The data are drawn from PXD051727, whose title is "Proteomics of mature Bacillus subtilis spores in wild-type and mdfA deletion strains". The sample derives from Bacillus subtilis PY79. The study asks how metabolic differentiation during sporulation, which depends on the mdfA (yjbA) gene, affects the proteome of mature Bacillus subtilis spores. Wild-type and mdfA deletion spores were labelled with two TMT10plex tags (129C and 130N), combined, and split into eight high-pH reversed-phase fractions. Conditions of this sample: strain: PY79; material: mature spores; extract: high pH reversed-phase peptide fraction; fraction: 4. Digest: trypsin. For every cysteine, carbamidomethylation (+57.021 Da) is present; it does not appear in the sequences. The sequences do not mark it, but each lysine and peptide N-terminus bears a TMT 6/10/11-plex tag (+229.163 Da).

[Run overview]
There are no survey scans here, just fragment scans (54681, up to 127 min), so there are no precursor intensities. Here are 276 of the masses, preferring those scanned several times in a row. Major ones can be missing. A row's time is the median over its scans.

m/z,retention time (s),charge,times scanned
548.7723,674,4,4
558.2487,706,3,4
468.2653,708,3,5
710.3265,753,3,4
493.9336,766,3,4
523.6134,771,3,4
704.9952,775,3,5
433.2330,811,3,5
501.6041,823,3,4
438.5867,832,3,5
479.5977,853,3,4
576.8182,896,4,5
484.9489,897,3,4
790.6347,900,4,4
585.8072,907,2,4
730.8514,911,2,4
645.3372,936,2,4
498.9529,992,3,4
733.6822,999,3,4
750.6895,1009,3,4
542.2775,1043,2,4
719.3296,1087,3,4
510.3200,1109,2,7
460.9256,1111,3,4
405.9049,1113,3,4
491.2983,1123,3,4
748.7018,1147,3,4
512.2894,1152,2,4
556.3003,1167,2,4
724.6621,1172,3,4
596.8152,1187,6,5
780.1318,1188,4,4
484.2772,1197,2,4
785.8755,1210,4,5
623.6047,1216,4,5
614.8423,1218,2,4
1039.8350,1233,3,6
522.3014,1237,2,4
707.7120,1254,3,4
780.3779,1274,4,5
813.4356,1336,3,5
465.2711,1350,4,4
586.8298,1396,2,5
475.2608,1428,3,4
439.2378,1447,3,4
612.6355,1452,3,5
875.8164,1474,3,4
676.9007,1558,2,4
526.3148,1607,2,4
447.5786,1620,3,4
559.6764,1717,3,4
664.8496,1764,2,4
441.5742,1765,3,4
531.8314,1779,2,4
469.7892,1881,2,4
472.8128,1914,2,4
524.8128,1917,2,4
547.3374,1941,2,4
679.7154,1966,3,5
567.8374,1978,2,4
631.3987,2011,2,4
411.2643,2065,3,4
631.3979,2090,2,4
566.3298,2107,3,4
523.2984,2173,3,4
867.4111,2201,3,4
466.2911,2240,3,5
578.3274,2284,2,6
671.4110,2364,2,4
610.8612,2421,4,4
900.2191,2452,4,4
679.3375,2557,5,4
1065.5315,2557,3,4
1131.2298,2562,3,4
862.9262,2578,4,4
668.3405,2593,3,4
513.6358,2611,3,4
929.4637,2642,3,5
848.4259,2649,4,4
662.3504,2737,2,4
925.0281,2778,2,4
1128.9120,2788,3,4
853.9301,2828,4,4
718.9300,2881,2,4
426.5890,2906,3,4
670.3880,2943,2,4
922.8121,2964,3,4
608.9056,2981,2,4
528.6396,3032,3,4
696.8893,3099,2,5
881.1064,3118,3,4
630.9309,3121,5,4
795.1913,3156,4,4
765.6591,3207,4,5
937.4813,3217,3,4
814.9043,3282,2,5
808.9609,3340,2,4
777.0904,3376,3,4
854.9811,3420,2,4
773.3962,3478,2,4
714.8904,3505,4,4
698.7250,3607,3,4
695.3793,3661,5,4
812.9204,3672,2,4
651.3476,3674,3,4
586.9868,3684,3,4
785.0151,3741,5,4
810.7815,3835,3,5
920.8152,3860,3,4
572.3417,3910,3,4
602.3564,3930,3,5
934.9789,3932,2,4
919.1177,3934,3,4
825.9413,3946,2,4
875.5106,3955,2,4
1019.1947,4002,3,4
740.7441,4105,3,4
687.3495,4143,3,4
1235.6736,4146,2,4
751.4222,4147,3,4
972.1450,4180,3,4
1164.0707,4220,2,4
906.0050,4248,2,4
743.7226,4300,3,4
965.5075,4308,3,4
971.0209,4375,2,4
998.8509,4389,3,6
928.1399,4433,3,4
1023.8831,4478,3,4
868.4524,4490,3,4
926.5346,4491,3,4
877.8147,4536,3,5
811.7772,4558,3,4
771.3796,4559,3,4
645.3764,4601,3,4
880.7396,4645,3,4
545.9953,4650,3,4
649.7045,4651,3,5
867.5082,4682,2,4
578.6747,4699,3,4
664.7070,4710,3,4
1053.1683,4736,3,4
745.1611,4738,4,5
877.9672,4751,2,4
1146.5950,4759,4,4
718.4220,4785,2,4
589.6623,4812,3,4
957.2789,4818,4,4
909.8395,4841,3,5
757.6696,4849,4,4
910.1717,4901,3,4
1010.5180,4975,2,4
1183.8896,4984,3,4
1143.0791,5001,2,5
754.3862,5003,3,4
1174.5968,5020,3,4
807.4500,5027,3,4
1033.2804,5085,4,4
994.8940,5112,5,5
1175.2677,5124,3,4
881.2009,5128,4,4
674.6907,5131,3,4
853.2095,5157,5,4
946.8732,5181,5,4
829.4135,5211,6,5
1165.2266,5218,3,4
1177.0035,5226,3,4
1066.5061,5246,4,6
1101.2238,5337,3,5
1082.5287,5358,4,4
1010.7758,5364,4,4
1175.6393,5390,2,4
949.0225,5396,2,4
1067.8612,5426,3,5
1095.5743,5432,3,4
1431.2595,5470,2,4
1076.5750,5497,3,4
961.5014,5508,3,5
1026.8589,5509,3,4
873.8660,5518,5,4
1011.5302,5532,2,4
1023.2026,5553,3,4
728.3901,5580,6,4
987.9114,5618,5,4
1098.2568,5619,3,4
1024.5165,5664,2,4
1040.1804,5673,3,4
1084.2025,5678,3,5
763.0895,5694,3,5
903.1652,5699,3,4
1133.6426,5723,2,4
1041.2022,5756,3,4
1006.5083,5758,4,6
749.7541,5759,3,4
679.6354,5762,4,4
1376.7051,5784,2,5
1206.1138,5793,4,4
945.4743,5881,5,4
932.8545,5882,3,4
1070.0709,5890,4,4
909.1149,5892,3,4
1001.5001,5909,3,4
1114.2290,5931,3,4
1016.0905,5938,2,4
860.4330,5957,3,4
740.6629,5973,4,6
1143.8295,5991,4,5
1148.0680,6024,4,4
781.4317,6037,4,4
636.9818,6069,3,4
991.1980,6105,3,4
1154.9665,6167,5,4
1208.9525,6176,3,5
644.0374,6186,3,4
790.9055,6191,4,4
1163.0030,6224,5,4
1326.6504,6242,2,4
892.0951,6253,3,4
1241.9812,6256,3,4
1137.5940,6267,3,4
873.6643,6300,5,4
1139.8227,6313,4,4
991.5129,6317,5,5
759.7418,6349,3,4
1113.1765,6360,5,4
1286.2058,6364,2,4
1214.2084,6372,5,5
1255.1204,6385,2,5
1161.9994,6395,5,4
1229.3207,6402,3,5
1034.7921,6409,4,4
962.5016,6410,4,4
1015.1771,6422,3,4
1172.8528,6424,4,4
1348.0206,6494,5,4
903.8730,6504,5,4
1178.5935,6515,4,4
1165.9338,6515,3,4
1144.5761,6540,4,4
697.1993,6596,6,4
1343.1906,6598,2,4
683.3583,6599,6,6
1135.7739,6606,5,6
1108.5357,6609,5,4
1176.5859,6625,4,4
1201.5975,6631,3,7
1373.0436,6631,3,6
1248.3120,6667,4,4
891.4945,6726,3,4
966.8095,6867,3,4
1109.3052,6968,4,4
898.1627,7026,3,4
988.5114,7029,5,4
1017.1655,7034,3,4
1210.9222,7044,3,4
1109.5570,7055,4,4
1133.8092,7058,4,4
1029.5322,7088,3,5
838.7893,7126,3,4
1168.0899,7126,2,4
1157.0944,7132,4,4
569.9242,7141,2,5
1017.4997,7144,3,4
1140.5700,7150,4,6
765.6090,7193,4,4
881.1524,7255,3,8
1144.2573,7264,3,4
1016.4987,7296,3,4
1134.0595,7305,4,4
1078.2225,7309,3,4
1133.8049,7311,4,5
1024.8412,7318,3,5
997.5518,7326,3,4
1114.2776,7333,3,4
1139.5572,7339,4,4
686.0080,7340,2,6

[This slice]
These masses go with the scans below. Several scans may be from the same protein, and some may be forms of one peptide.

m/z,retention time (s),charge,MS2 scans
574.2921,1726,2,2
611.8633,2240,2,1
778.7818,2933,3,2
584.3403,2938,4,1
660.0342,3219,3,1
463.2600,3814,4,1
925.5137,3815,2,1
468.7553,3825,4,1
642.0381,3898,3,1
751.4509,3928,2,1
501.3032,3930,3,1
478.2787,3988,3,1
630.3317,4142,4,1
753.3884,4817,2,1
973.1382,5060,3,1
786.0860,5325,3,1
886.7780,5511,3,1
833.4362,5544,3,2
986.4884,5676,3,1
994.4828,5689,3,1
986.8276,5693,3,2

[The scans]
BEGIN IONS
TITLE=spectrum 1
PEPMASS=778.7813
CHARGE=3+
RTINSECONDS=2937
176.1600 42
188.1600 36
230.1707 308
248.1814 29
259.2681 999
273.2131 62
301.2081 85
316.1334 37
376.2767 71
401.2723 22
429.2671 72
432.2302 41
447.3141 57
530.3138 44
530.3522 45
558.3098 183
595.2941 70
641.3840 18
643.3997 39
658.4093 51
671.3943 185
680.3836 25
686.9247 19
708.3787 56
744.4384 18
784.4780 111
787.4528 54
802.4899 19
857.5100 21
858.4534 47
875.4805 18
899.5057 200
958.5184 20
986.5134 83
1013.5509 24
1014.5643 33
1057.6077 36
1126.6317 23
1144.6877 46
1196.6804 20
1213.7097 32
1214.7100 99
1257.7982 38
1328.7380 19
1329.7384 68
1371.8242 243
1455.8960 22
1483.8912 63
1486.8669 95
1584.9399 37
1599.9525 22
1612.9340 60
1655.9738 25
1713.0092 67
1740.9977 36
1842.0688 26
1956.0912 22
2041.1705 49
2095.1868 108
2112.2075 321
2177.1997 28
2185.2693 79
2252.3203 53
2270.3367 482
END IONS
Proposed sequence: AQELIN[Deamidated]NLKEQM[Oxidation]AK (secure)
Protein: Ferredoxin--NADP reductase 2 (yumC, O05268)
Annotation: tag ion at 230.1707, b6 at 899.5057, b4 at 671.3943, b3 at 558.3098, b5 at 784.4780, y9-64 at 1486.8669, b1 at 301.2081, b2 at 429.2671, y1 at 376.2767, a11 at 1713.0092, b9 at 1483.8912, a1 at 273.2131, b10 at 1612.9340, y2 at 447.3141, y5-64 at 787.4528, y4-64 at 658.4093, y3-64 at 530.3522, a3 at 530.3138, a4 at 643.3997, y7-64 at 1257.7982, a10 at 1584.9399, b11 at 1740.9977, y12-64 at 1842.0688, b7 at 1013.5509, b8 at 1126.6317, y10-64 at 1599.9525, a2 at 401.2723, a9 at 1455.8960

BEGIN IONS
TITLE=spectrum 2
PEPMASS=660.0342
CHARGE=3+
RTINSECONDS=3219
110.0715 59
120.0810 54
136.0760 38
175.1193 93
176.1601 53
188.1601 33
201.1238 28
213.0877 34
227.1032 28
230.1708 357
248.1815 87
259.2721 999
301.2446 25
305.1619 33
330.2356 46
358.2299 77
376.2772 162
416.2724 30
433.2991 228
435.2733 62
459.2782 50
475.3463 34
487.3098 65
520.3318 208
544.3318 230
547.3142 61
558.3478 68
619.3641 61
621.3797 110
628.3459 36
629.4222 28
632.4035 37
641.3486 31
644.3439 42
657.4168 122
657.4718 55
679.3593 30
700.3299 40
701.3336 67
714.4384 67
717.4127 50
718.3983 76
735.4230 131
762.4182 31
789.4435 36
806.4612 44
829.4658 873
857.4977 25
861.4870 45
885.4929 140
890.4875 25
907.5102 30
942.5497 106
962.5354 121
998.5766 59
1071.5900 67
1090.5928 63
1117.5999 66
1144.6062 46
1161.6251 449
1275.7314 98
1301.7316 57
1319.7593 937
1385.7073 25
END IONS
Proposed sequence: VSAGLGDIETANTSGK (secure)
Protein: Bacillibactin exporter (ymfD, O31762)
Annotation: b7 at 829.4658, tag ion at 230.1708, b4 at 544.3318, y2 at 433.2991, y3 at 520.3318, y1 at 376.2772, y5 at 735.4230, b5 at 657.4168, y4 at 621.3797, b8 at 942.5497, y5-17 at 718.3983, b6 at 714.4384, b9 at 1071.5900, b3 at 487.3098, y5-18 at 717.4127, y6 at 806.4612, y7 at 907.5102, b2 at 416.2724, a5 at 629.4222, a1 at 301.2446, y7-17 at 890.4875

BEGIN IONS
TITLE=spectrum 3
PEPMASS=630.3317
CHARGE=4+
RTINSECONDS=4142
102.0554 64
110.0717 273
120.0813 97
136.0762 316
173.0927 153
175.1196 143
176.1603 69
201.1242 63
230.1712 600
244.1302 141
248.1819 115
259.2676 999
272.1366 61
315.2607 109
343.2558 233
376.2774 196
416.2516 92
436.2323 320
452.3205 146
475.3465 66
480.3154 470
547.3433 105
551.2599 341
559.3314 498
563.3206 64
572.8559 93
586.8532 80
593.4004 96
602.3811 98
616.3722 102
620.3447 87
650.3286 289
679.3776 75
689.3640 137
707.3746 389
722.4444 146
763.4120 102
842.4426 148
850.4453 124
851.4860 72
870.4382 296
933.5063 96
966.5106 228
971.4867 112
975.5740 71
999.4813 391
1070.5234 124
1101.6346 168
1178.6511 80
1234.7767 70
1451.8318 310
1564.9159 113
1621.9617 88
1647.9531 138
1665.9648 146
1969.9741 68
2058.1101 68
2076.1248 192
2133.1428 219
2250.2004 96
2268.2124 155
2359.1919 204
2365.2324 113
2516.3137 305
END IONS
Proposed sequence: unknown

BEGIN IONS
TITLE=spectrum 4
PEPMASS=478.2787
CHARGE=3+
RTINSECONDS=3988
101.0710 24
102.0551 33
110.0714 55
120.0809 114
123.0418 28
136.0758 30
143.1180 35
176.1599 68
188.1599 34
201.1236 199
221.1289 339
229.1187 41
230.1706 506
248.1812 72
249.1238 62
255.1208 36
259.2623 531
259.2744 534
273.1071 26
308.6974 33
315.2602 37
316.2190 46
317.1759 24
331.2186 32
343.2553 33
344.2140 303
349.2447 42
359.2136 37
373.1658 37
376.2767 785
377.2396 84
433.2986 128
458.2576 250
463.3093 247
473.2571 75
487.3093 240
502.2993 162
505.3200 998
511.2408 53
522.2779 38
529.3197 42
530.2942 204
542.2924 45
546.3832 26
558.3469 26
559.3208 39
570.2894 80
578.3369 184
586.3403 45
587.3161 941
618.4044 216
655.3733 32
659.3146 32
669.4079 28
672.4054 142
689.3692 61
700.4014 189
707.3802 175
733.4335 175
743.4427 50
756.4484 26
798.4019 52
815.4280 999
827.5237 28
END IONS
Proposed sequence: NWGLDIEK (secure)
Protein: Ferredoxin--NADP reductase 2 (yumC, O05268)
Annotation: b5 at 815.4280, y2 at 505.3200, b3 at 587.3161, y1 at 376.2767, tag ion at 230.1706, b1 at 344.2140, y2-18 at 487.3093, y3 at 618.4044, b2 at 530.2942, internal LD-28 at 201.1236, b4 at 700.4014, y4 at 733.4335, a2 at 502.2993, a4 at 672.4054, b3-17 at 570.2894, b5-17 at 798.4019, a1 at 316.2190, internal LD at 229.1187, a3 at 559.3208, E immonium at 102.0551

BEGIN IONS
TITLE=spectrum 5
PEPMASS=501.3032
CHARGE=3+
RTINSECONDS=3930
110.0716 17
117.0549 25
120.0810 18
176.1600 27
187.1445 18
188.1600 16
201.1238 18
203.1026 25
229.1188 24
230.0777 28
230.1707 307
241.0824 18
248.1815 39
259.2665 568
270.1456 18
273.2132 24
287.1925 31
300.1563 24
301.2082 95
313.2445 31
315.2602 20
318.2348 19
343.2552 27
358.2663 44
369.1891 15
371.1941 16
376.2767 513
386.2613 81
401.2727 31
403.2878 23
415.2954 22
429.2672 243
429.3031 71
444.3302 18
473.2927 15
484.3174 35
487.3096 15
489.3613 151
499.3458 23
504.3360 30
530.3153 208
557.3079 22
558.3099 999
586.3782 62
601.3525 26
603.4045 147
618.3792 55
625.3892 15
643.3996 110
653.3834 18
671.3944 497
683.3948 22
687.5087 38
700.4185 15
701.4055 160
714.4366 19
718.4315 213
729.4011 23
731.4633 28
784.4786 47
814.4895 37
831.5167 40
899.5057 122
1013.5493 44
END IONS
Compared with scan 1, the neutral mass is about 832.43 Da lighter. The peaks in common include that scan's b1, b2, b3, b4, b5, b6, b7 and y1.
Proposed sequence: AQELIN[Deamidated]NLK (secure)
Protein: Ferredoxin--NADP reductase 2 (yumC, O05268)
Annotation: b3 at 558.3099, y1 at 376.2767, b4 at 671.3944, tag ion at 230.1707, b2 at 429.2672, y4 at 718.4315, a3 at 530.3153, y4-17 at 701.4055, y2 at 489.3613, y3 at 603.4045, b6 at 899.5057, a4 at 643.3996, b1 at 301.2082, y3-17 at 586.3782, b5 at 784.4786, b7 at 1013.5493, y1-18 at 358.2663, y5 at 831.5167, y5-17 at 814.4895, a2 at 401.2727, internal N[Deamidated]N at 230.0777, y8^2+ at 601.3525, internal IN[Deamidated] at 229.1188, a1 at 273.2132, internal IN[Deamidated]-28 at 201.1238, b4-18 at 653.3834, internal QEL at 371.1941, y4-18 at 700.4185

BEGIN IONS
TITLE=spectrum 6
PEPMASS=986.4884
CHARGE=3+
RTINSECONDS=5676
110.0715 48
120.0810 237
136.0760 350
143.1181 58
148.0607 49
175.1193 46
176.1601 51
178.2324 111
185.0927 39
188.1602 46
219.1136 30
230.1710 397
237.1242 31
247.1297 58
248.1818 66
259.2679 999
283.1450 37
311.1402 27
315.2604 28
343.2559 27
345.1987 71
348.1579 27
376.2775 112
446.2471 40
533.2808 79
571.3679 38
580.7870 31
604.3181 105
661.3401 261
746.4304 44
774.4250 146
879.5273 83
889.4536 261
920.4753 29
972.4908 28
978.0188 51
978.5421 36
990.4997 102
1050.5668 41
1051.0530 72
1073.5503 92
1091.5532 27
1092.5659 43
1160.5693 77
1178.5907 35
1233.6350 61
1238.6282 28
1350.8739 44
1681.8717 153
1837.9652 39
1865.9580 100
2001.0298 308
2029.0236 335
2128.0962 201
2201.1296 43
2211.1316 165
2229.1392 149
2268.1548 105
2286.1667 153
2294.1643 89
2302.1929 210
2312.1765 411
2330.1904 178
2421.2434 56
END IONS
Proposed sequence: DTSAGIDTTSIFSRPSYVTTYFAVE (secure)
Protein: Heme-degrading monooxygenase HmoB (hmoB, P38049)
Annotation: b20-18 at 2312.1765, tag ion at 230.1710, Y immonium at 136.0760, b17 at 2029.0236, a17 at 2001.0298, b7 at 889.4536, b5 at 661.3401, F immonium at 120.0810, a20 at 2302.1929, b18 at 2128.0962, b20 at 2330.1904, b19-18 at 2211.1316, b14 at 1681.8717, b19 at 2229.1392, b6 at 774.4250, b4 at 604.3181, b8 at 990.4997, b16 at 1865.9580, b3 at 533.2808, b10-18 at 1160.5693, b1 at 345.1987, y2 at 247.1297, y1 at 148.0607, a6 at 746.4304, b2 at 446.2471, a16 at 1837.9652, internal PS at 185.0927, internal YF-28 at 283.1450, b10 at 1178.5907, internal FA at 219.1136, b8-18 at 972.4908, internal PSY at 348.1579, b9 at 1091.5532, internal YF at 311.1402

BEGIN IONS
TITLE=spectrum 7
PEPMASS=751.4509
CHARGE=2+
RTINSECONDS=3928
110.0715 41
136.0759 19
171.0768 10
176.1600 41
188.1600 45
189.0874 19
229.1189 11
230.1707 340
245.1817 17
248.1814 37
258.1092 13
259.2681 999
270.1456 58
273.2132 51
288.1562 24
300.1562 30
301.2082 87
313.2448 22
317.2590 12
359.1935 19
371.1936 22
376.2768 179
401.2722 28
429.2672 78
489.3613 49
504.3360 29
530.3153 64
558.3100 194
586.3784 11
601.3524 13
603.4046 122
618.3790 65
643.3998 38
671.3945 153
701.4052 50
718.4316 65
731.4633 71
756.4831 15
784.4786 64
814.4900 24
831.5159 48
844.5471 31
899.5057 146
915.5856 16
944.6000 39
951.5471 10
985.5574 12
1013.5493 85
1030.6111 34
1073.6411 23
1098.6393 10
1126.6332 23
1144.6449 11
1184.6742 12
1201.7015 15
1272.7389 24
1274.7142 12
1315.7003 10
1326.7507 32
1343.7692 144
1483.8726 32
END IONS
Same neutral mass as scan 5, in a different charge state and at about the same time. Shared peaks include scan 5's b6, b7, y1, y2, y3, y4, y5 and y8^2+.
Proposed sequence: AQELIN[Deamidated]NLK (secure)
Protein: Ferredoxin--NADP reductase 2 (yumC, O05268)
Annotation: tag ion at 230.1707, b3 at 558.3100, y1 at 376.2768, b4 at 671.3945, b6 at 899.5057, y3 at 603.4046, b1 at 301.2082, b7 at 1013.5493, b2 at 429.2672, y4 at 718.4316, a3 at 530.3153, b5 at 784.4786, a1 at 273.2132, y4-17 at 701.4052, y2 at 489.3613, y5 at 831.5159, y6 at 944.6000, a4 at 643.3998, a2 at 401.2722, y5-17 at 814.4900, y7 at 1073.6411, b8 at 1126.6332, internal QEL at 371.1936, y8 at 1201.7015, a5 at 756.4831, internal QE at 258.1092, y8^2+ at 601.3524, y8-17 at 1184.6742, a7 at 985.5574, internal IN[Deamidated] at 229.1189, y3-17 at 586.3784, a8 at 1098.6393

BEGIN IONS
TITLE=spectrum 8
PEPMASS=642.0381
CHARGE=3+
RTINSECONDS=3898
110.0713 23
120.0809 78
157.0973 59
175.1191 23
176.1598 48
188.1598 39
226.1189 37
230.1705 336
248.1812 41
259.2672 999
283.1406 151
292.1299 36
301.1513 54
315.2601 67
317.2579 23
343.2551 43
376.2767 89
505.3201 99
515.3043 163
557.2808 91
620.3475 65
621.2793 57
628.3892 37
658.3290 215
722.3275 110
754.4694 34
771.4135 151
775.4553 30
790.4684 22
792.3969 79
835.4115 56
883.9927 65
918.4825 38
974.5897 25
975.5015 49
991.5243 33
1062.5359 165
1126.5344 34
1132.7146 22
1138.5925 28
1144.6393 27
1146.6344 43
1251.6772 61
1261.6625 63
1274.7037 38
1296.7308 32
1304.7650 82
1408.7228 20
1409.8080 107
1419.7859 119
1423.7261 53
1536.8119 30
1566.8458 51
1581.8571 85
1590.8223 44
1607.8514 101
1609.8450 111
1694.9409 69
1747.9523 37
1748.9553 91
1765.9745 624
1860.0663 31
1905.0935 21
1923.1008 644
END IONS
Proposed sequence: IGDLFKGDDEK (secure)
Protein: Bacillibactin exporter (ymfD, O31762)
Annotation: tag ion at 230.1705, b3 at 515.3043, b9 at 1419.7859, y8 at 1409.8080, y2 at 505.3201, y1 at 376.2767, y10 at 1581.8571, b8 at 1304.7650, y5 at 792.3969, F immonium at 120.0809, a1 at 315.2601, y3 at 620.3475, b1 at 343.2551, b4 at 628.3892, y7 at 1296.7308, b5 at 775.4553, b6 at 1132.7146

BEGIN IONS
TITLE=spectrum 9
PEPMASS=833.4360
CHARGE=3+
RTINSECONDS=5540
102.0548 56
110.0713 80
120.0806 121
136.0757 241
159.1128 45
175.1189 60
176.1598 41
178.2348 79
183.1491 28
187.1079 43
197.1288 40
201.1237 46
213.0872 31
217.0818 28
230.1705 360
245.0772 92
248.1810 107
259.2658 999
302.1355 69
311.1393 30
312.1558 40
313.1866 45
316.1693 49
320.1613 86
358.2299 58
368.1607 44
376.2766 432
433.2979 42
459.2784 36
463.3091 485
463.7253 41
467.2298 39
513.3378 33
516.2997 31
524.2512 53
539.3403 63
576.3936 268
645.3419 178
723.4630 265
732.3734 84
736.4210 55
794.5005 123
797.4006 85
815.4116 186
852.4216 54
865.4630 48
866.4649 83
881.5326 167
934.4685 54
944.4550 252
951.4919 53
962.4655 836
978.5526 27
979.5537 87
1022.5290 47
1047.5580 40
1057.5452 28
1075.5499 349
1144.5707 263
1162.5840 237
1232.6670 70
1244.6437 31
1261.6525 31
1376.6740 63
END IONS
Proposed sequence: no confident match

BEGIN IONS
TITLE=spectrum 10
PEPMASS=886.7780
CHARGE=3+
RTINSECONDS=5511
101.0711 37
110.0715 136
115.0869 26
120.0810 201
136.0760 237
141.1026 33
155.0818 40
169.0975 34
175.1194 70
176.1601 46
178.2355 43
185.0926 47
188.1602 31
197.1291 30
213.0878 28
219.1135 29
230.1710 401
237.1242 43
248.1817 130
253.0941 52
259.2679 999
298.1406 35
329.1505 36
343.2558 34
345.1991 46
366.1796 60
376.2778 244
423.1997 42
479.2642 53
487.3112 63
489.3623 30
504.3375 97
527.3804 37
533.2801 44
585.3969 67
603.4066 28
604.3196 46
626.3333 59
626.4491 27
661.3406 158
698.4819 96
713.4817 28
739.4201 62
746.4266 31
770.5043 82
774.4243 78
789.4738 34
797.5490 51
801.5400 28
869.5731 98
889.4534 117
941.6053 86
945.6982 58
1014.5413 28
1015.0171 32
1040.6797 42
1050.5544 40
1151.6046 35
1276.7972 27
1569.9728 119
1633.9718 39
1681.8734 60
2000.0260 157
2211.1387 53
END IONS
Compared with scan 6, this peptide measures about 299.13 Da lighter. Shared peaks include scan 6's b1, b3, b4, b5, b6, b7 and b14.
Proposed sequence: DTSAGIDTTSIFSRPSYVTTYF (probable)
Protein: Heme-degrading monooxygenase HmoB (hmoB, P38049)
Annotation: tag ion at 230.1710, Y immonium at 136.0760, F immonium at 120.0810, b5 at 661.3406, b7 at 889.4534, b6 at 774.4243, b14 at 1681.8734, b19-18 at 2211.1387, b4 at 604.3196, b1 at 345.1991, b3 at 533.2801, y2 at 329.1505, b17^2+ at 1015.0171, a6 at 746.4266

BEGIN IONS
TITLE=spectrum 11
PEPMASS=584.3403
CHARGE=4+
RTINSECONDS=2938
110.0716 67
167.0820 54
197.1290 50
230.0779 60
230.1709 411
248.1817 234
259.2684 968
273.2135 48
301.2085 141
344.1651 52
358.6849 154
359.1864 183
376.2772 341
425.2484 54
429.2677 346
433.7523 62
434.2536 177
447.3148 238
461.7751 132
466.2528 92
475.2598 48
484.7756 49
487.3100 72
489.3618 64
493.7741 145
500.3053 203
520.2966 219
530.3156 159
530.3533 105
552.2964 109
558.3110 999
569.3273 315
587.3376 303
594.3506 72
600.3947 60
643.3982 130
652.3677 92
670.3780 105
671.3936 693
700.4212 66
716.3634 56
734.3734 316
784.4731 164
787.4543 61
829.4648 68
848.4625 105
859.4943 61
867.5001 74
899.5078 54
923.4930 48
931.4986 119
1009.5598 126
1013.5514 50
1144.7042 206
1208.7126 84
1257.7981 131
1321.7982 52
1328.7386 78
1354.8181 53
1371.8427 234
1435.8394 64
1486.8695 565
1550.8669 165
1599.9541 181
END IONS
The same neutral mass as scan 1, at another charge and at about the same time. The peaks in common include that scan's b2, b3, b4, b5, b6, b7, y1 and y2.
Proposed sequence: AQELIN[Deamidated]NLKEQM[Oxidation]AK (probable)
Protein: Ferredoxin--NADP reductase 2 (yumC, O05268)
Annotation: b3 at 558.3110, b4 at 671.3936, y9-64 at 1486.8695, tag ion at 230.1709, b2 at 429.2677, y1 at 376.2772, y2 at 447.3148, y8-64 at 1371.8427, y10-64 at 1599.9541, y9 at 1550.8669, b5 at 784.4731, a3 at 530.3156, b1 at 301.2085, y7-64 at 1257.7981, a4 at 643.3982, y3-64 at 530.3533, y6 at 1208.7126, y3 at 594.3506, internal N[Deamidated]NLK at 700.4212, y8 at 1435.8394, y5-64 at 787.4543, internal LKE at 600.3947, b6 at 899.5078, y7 at 1321.7982, b7 at 1013.5514, a1 at 273.2135

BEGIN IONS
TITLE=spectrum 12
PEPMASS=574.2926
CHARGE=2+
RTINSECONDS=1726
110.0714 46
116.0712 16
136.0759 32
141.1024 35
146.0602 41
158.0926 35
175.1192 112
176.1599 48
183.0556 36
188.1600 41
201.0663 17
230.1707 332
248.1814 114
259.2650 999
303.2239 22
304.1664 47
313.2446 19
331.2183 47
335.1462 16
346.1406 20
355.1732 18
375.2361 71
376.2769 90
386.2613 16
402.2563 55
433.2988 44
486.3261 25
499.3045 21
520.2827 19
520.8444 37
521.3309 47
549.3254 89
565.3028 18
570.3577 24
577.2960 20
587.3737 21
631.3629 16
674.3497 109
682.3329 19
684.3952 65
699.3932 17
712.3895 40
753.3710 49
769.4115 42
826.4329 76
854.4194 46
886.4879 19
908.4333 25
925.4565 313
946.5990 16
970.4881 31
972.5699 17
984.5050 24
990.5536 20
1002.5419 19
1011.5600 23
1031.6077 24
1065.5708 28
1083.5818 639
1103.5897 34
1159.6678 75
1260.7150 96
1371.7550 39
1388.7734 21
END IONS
Proposed sequence: TAFYGGM[Oxidation]R (probable)
Protein: Ferredoxin--NADP reductase 2 (yumC, O05268)
Annotation: tag ion at 230.1707, y1 at 175.1192, b3 at 549.3254, b6 at 826.4329, a4 at 684.3952, b2 at 402.2563, y7-64 at 753.3710, b1 at 331.2183, a3 at 521.3309, b5 at 769.4115, b4 at 712.3895, y1-17 at 158.0926, Y immonium at 136.0759, a1 at 303.2239, y6-64 at 682.3329

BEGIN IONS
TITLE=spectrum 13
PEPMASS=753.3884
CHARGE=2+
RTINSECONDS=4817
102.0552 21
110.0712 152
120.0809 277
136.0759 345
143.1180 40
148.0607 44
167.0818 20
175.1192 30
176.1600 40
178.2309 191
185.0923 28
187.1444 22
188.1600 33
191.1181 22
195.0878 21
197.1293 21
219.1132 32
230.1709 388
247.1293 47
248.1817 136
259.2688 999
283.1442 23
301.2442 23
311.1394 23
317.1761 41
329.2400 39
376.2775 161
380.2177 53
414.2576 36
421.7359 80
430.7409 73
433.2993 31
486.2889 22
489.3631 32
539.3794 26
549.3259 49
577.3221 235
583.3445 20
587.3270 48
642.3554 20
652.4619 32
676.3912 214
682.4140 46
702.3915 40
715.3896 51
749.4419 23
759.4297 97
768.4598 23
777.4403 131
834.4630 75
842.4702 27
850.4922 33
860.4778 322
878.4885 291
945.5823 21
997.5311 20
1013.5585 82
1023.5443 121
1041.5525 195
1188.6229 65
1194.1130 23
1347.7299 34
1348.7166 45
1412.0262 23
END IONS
Compared with scan 6, the neutral mass is about 1451.68 Da lighter. Recurring here: scan 6's y1 and y2. Shifted by that mass: that scan's b19 to 777.4403 (b5 here).
Proposed sequence: PSYVTTYFAVE (secure)
Protein: Heme-degrading monooxygenase HmoB (hmoB, P38049)
Annotation: tag ion at 230.1709, Y immonium at 136.0759, b6-18 at 860.4778, b6 at 878.4885, F immonium at 120.0809, b3 at 577.3221, b4 at 676.3912, b7 at 1041.5525, b5 at 777.4403, b7-18 at 1023.5443, b5-18 at 759.4297, a7 at 1013.5585, b8 at 1188.6229, a3 at 549.3259, y2 at 247.1293, y1 at 148.0607, b2 at 414.2576, a6 at 850.4922, internal FA at 219.1132, internal YF-28 at 283.1442, a5 at 749.4419, internal YF at 311.1394, internal FA-28 at 191.1181, E immonium at 102.0552

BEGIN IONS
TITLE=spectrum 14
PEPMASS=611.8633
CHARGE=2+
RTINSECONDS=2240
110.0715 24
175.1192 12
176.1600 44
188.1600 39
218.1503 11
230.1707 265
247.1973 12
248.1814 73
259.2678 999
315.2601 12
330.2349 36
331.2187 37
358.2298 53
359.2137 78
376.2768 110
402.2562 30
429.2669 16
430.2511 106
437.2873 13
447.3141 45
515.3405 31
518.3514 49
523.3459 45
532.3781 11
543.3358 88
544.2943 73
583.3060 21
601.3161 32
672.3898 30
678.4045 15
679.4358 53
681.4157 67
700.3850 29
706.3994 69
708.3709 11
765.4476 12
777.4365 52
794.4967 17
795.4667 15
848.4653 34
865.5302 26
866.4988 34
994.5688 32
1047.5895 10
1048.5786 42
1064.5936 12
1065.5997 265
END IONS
Proposed sequence: QADGVFK (secure)
Protein: Ferredoxin--NADP reductase 2 (yumC, O05268)
Annotation: tag ion at 230.1707, y1 at 376.2768, b3 at 544.2943, b1 at 358.2298, y4 at 679.4358, y5-17 at 777.4365, y2 at 523.3459, a1 at 330.2349, b4 at 601.3161, a5 at 672.3898, b5 at 700.3850, b4-18 at 583.3060, b2 at 429.2669
Probably mixed in: EAIYAAK, 2+, precursor 612.37. Ions: b2 at 430.2511, y2 at 447.3141, y3 at 518.3514, b3 at 543.3358, y4 at 681.4157, b4 at 706.3994, y5 at 794.4967

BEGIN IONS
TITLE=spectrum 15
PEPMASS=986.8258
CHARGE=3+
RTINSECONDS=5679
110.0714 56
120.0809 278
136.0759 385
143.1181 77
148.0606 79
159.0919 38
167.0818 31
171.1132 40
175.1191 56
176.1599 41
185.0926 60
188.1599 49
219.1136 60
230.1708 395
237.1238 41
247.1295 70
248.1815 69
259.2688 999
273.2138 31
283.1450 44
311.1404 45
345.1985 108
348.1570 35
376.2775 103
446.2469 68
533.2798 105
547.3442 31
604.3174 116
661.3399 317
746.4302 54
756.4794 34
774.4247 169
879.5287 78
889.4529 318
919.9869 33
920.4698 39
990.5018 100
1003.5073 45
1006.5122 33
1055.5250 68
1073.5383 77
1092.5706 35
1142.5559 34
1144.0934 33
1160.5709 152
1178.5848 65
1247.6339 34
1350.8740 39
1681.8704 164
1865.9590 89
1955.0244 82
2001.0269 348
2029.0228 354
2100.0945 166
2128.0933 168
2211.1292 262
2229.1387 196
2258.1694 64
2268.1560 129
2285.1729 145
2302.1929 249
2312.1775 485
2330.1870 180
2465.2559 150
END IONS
Proposed sequence: DTSAGIDTTSIFSRPSYVTTYFAVE with an M+1 precursor (secure)
Protein: Heme-degrading monooxygenase HmoB (hmoB, P38049)
Annotation: b20-18 at 2312.1775, tag ion at 230.1708, Y immonium at 136.0759, b17 at 2029.0228, a17 at 2001.0269, b7 at 889.4529, b5 at 661.3399, F immonium at 120.0809, b19-18 at 2211.1292, a20 at 2302.1929, b19 at 2229.1387, b20 at 2330.1870, b6 at 774.4247, b18 at 2128.0933, a18 at 2100.0945, b14 at 1681.8704, b10-18 at 1160.5709, b4 at 604.3174, b1 at 345.1985, b3 at 533.2798, b8 at 990.5018, b16 at 1865.9590, y1 at 148.0606, b9-18 at 1073.5383, internal GI-28 at 143.1181, y2 at 247.1295, b2 at 446.2469, b10 at 1178.5848, internal PS at 185.0926, internal FA at 219.1136, a6 at 746.4302, internal YF at 311.1404, internal YF-28 at 283.1450, internal GI at 171.1132, internal PSY at 348.1570, internal PS-18 at 167.0818

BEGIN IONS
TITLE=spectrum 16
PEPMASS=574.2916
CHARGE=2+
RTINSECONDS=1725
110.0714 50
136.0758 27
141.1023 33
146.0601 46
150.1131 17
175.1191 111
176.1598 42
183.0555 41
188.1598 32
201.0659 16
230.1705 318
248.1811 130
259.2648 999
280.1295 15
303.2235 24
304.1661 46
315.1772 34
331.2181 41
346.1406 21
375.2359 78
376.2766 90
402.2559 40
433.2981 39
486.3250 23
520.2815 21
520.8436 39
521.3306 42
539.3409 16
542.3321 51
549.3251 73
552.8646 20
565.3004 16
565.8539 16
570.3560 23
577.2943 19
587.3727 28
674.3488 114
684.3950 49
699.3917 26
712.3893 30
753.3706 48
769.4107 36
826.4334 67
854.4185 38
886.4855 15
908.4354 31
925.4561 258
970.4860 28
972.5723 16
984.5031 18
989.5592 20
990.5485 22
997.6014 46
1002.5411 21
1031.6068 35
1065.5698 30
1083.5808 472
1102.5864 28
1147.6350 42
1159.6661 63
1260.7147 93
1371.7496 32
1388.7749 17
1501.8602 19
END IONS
The same precursor as scan 12 and at about the same time. Shared peaks include scan 12's b1, b2, b3, b4, b5, b6 and y1.
Proposed sequence: TAFYGGM[Oxidation]R (probable)
Protein: Ferredoxin--NADP reductase 2 (yumC, O05268)
Annotation: tag ion at 230.1705, y1 at 175.1191, b3 at 549.3251, b6 at 826.4334, a4 at 684.3950, y7-64 at 753.3706, a3 at 521.3306, b1 at 331.2181, b2 at 402.2559, b5 at 769.4107, y3-64 at 315.1772, b4 at 712.3893, Y immonium at 136.0758, a1 at 303.2235

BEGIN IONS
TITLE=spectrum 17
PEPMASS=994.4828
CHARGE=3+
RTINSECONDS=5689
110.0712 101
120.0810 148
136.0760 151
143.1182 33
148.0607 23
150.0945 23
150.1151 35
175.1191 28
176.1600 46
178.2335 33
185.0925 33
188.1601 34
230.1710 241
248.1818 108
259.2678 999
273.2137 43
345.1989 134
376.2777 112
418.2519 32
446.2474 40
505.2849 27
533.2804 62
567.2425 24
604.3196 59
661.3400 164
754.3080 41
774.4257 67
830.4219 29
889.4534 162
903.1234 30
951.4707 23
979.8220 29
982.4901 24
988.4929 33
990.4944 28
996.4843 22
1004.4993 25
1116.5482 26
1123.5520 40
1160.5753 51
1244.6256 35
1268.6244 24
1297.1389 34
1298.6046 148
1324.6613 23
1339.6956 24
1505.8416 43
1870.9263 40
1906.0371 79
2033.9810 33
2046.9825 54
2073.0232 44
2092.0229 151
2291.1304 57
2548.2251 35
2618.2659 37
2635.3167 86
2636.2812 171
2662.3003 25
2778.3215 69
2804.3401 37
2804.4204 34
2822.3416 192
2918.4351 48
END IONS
Proposed sequence: DTSAGIDTTSIFSRPSYVTTYFAVE with an aluminium ion in place of three protons (+23.958 Da); the site is not settled (uncertain)
Protein: Heme-degrading monooxygenase HmoB (hmoB, P38049), if the peptide is right
Annotation: tag ion at 230.1710, b5 at 661.3400, b7 at 889.4534, Y immonium at 136.0760, F immonium at 120.0810, b1 at 345.1989, b6 at 774.4257, b3 at 533.2804, b4 at 604.3196, b10-18 at 1160.5753, b2 at 446.2474, a2 at 418.2519, b8 at 990.4944, a3 at 505.2849, y17^2+ at 996.4843

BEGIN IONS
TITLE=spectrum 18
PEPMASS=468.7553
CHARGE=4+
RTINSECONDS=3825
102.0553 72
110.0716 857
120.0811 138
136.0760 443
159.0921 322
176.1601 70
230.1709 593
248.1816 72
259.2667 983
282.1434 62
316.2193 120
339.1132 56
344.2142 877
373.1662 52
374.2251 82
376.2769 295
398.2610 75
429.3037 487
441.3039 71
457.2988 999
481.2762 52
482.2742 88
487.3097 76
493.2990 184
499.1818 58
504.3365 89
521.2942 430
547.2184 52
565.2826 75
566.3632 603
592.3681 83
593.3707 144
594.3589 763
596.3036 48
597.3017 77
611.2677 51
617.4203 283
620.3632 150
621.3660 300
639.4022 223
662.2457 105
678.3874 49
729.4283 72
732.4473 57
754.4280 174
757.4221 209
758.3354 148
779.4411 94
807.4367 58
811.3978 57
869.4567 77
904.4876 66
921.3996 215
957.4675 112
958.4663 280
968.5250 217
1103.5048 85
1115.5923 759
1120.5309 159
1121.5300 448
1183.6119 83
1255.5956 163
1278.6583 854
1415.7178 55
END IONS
Proposed sequence: NLHYFVDDLQK with a sodium ion in place of a proton (+21.982 Da); the site is not settled (probable)
Protein: Ferredoxin--NADP reductase 2 (yumC, O05268)
Annotation: b2 at 457.2988, b1 at 344.2142, H immonium at 110.0716, y8 at 1278.6583, b3 at 594.3589, y7 at 1115.5923, a3 at 566.3632, tag ion at 230.1709, a2 at 429.3037, Y immonium at 136.0760, y1 at 376.2769, y3 at 617.4203, y6 at 968.5250, b4 at 757.4221, b8 at 1255.5956, F immonium at 120.0811, a1 at 316.2193, y2 at 504.3365, y5 at 869.4567, y2-17 at 487.3097, a4 at 729.4283, b5 at 904.4876, internal FVD[Cation:Na]D at 499.1818, y4 at 732.4473, y9 at 1415.7178, internal YFVD[Cation:Na] at 547.2184

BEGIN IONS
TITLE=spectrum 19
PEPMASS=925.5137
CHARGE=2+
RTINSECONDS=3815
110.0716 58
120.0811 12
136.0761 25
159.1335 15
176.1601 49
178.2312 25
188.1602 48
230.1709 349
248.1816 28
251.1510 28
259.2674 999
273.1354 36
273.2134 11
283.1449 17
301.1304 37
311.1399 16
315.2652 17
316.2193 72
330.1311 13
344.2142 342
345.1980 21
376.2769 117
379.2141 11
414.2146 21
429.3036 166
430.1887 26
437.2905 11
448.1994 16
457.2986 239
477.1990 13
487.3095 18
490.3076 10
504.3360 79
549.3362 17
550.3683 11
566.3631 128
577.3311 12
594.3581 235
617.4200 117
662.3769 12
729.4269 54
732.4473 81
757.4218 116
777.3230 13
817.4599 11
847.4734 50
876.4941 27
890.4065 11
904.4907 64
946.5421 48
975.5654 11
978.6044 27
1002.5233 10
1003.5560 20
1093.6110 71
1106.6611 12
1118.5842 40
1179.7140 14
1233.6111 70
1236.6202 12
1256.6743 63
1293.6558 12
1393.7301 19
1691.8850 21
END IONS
Relative to scan 18, this peptide measures about 21.98 Da lighter. Recurring here: scan 18's b2, b3, b4, b5, y1, y2, y3 and y4. Moved by the same mass: scan 18's b8 to 1233.6111, y5 to 847.4734, y6 to 946.5421, y7 to 1093.6110, y8 to 1256.6743.
Proposed sequence: NLHYFVDDLQK (secure)
Protein: Ferredoxin--NADP reductase 2 (yumC, O05268)
Annotation: tag ion at 230.1709, b1 at 344.2142, b2 at 457.2986, b3 at 594.3581, a2 at 429.3036, a3 at 566.3631, y3 at 617.4200, y1 at 376.2769, b4 at 757.4218, y4 at 732.4473, y2 at 504.3360, a1 at 316.2193, y7 at 1093.6110, b8 at 1233.6111, b5 at 904.4907, y8 at 1256.6743, H immonium at 110.0716, a4 at 729.4269, y5 at 847.4734, y6 at 946.5421, b7 at 1118.5842, internal HY at 301.1304, internal HY-28 at 273.1354, internal LH at 251.1510, a5 at 876.4941, Y immonium at 136.0761, internal LHY at 414.2146, b6 at 1003.5560, y9 at 1393.7301, y2-17 at 487.3095, internal YF-28 at 283.1449, internal YF at 311.1399, internal HYF at 448.1994, internal VDD at 330.1311, internal FVDD at 477.1990, F immonium at 120.0811, b3-17 at 577.3311, a6 at 975.5654

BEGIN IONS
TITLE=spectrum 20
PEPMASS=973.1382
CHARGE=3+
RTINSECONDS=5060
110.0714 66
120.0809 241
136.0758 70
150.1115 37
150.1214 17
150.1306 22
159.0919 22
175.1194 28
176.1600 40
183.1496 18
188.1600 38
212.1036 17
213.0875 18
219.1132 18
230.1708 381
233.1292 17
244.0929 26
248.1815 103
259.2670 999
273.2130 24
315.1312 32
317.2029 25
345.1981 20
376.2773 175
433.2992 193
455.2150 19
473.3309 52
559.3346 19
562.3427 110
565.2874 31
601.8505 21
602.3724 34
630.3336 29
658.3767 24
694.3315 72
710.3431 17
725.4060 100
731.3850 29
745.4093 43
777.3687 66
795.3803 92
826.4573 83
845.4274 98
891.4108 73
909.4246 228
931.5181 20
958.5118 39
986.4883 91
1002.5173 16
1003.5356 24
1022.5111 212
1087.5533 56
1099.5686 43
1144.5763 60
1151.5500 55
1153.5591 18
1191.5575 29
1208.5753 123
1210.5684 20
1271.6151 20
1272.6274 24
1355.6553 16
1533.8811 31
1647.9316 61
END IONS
Proposed sequence: STM[Oxidation]ETNIEGFFAAGDICTYEGK with an M+2 precursor (secure)
Protein: Ferredoxin--NADP reductase 2 (yumC, O05268)
Annotation: tag ion at 230.1708, F immonium at 120.0809, b6 at 909.4246, b7 at 1022.5111, y2 at 433.2992, y1 at 376.2773, b9 at 1208.5753, y3 at 562.3427, y4 at 725.4060, b6-64 at 845.4274, b5 at 795.3803, y6 at 986.4883, y5 at 826.4573, b6-18 at 891.4108, b4 at 694.3315, Y immonium at 136.0758, b5-18 at 777.3687, b9-64 at 1144.5763, b8-64 at 1087.5533, b8 at 1151.5500, y7 at 1099.5686, b7-64 at 958.5118, internal AAGD at 315.1312, b3 at 565.2874, b5-64 at 731.3850, b9-17 at 1191.5575, b4-64 at 630.3336, internal AGD at 244.0929, b1 at 317.2029, y9 iso1 at 1272.6274, y9 at 1271.6151, internal FA at 219.1132, b10 at 1355.6553

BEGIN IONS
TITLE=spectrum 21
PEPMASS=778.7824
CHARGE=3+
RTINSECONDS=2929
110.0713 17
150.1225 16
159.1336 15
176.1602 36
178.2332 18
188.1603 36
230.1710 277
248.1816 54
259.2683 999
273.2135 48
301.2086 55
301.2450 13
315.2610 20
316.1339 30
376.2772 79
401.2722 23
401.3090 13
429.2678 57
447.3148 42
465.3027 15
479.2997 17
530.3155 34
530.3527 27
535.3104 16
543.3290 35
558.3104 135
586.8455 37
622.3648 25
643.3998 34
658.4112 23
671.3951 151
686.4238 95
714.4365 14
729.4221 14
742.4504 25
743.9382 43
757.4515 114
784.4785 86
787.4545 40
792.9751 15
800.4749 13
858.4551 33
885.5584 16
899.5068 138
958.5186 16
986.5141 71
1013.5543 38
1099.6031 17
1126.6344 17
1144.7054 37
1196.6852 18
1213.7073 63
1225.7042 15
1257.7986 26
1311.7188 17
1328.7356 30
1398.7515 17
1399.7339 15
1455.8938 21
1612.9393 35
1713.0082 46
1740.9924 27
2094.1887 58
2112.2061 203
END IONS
The same precursor as scan 1 and at about the same time. Shared peaks include that scan's b5, b6, b7, b8, b10, b11, y1 and y2.
Proposed sequence: AQELIN[Deamidated]NLKEQM[Oxidation]AK (secure)
Protein: Ferredoxin--NADP reductase 2 (yumC, O05268)
Annotation: tag ion at 230.1710, b4 at 671.3951, b6 at 899.5068, b3 at 558.3104, prec-64^3+ at 757.4515, b5 at 784.4785, y1 at 376.2772, b2 at 429.2678, b1 at 301.2086, a1 at 273.2135, a11 at 1713.0082, y2 at 447.3148, y5-64 at 787.4545, b7 at 1013.5543, b10 at 1612.9393, a3 at 530.3155, a4 at 643.3998, y3-64 at 530.3527, b11 at 1740.9924, y7-64 at 1257.7986, b9^2+ at 742.4504, y4-64 at 658.4112, a2 at 401.2722, b8 at 1126.6344, internal NLKE at 714.4365

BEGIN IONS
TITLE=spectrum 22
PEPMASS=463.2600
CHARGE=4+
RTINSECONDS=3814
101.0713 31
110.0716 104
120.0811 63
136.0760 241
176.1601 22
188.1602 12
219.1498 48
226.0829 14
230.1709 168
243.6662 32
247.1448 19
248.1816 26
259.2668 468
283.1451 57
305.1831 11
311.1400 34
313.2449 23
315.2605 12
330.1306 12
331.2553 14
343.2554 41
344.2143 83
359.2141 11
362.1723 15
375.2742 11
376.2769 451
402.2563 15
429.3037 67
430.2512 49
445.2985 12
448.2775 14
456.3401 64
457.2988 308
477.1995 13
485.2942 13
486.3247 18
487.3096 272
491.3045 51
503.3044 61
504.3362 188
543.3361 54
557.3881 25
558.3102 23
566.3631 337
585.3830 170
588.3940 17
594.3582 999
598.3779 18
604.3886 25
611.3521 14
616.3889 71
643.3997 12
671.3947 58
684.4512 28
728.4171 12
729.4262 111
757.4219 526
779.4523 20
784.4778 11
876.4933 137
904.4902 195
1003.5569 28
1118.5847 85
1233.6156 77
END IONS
The same neutral mass as scan 19, at another charge and at about the same time. The peaks in common include scan 19's b3, b4, b5, b6, b7, b8, y1 and y2.
Proposed sequence: NLHYFVDDLQK (secure)
Protein: Ferredoxin--NADP reductase 2 (yumC, O05268)
Annotation: b3 at 594.3582, b4 at 757.4219, y1 at 376.2769, a3 at 566.3631, b2 at 457.2988, y2-17 at 487.3096, Y immonium at 136.0760, b5 at 904.4902, y2 at 504.3362, tag ion at 230.1709, a5 at 876.4933, a4 at 729.4262, H immonium at 110.0716, b7 at 1118.5847, b1 at 344.2143, b8 at 1233.6156, a2 at 429.3037, F immonium at 120.0811, internal YF-28 at 283.1451, internal FV-28 at 219.1498, internal YF at 311.1400, Q immonium at 101.0713, b6 at 1003.5569, internal FV at 247.1448, y2-18 at 486.3247, internal FVD at 362.1723, internal FVDD at 477.1995, internal VDD at 330.1306

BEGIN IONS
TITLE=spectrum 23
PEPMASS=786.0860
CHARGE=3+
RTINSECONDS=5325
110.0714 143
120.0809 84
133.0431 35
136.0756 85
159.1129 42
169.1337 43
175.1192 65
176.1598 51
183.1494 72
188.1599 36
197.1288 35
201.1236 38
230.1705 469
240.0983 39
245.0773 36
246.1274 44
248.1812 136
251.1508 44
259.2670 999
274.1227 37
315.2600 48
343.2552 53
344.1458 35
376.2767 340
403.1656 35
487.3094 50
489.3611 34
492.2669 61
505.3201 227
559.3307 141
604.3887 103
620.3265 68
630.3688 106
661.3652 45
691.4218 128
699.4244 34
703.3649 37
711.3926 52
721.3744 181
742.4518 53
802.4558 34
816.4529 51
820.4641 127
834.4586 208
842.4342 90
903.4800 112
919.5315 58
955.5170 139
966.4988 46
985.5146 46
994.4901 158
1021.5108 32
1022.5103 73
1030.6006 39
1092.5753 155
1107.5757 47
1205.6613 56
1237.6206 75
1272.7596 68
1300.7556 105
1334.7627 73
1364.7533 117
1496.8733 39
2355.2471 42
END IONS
Proposed sequence: FDQTICLEQAVESVEK with an M+2 precursor (secure)
Protein: Ferredoxin--NADP reductase 2 (yumC, O05268)
Annotation: tag ion at 230.1705, y1 at 376.2767, y2 at 505.3201, b5 at 834.4586, b4 at 721.3744, b6 at 994.4901, y4 at 691.4218, y5 at 820.4641, y3 at 604.3887, F immonium at 120.0809, b3 at 620.3265, b2 at 492.2669, y6 at 919.5315, b5-18 at 816.4529, y2-18 at 487.3094, b7 at 1107.5757, a6 at 966.4988, b4-18 at 703.3649, internal CLE at 403.1656, C(cam) immonium at 133.0431, y5-18 at 802.4558

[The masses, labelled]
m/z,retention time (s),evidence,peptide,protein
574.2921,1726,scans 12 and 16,TAFYGGM[Oxidation]R,yumC
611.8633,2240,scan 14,QADGVFK,yumC
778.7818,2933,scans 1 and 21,AQELIN[Deamidated]NLKEQM[Oxidation]AK,yumC
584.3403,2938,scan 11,AQELIN[Deamidated]NLKEQM[Oxidation]AK,yumC
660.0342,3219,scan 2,VSAGLGDIETANTSGK,ymfD
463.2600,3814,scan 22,NLHYFVDDLQK,yumC
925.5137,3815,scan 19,NLHYFVDDLQK,yumC
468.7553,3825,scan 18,NLHYFVDDLQK + a sodium ion in place of a proton (+21.982 Da) (site open),yumC
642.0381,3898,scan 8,IGDLFKGDDEK,ymfD
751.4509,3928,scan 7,AQELIN[Deamidated]NLK,yumC
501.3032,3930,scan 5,AQELIN[Deamidated]NLK,yumC
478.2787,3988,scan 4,NWGLDIEK,yumC
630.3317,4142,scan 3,unassigned,-
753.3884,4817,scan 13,PSYVTTYFAVE,hmoB
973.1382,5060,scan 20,STM[Oxidation]ETNIEGFFAAGDICTYEGK with an M+2 precursor,yumC
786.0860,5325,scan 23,FDQTICLEQAVESVEK with an M+2 precursor,yumC
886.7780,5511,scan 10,DTSAGIDTTSIFSRPSYVTTYF,hmoB
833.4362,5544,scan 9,unassigned,-
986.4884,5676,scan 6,DTSAGIDTTSIFSRPSYVTTYFAVE,hmoB
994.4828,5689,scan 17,DTSAGIDTTSIFSRPSYVTTYFAVE with an aluminium ion in place of three protons (+23.958 Da); the site is not settled (only a guess),"hmoB, if the peptide is right"
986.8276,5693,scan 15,DTSAGIDTTSIFSRPSYVTTYFAVE with an M+1 precursor,hmoB

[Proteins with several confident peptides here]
- Scans 1, 4, 5, 7, 11, 12, 14, 16, 18, 19, 20, 21, 22 and 23: 8 peptides of Ferredoxin--NADP reductase 2 (yumC, O05268). These scans cover residues 22-29, 66-102, 141-151, 257-264 and 271-292 of its 332 residues.
- Scans 2 and 8: 2 peptides of Bacillibactin exporter (ymfD, O31762). These scans cover residues 120-146 of its 402 residues.
- Scans 6, 10, 13 and 15: 3 peptides of Heme-degrading monooxygenase HmoB (hmoB, P38049). These scans cover residues 142-166 of its 166 residues. Scan 17 may belong here too.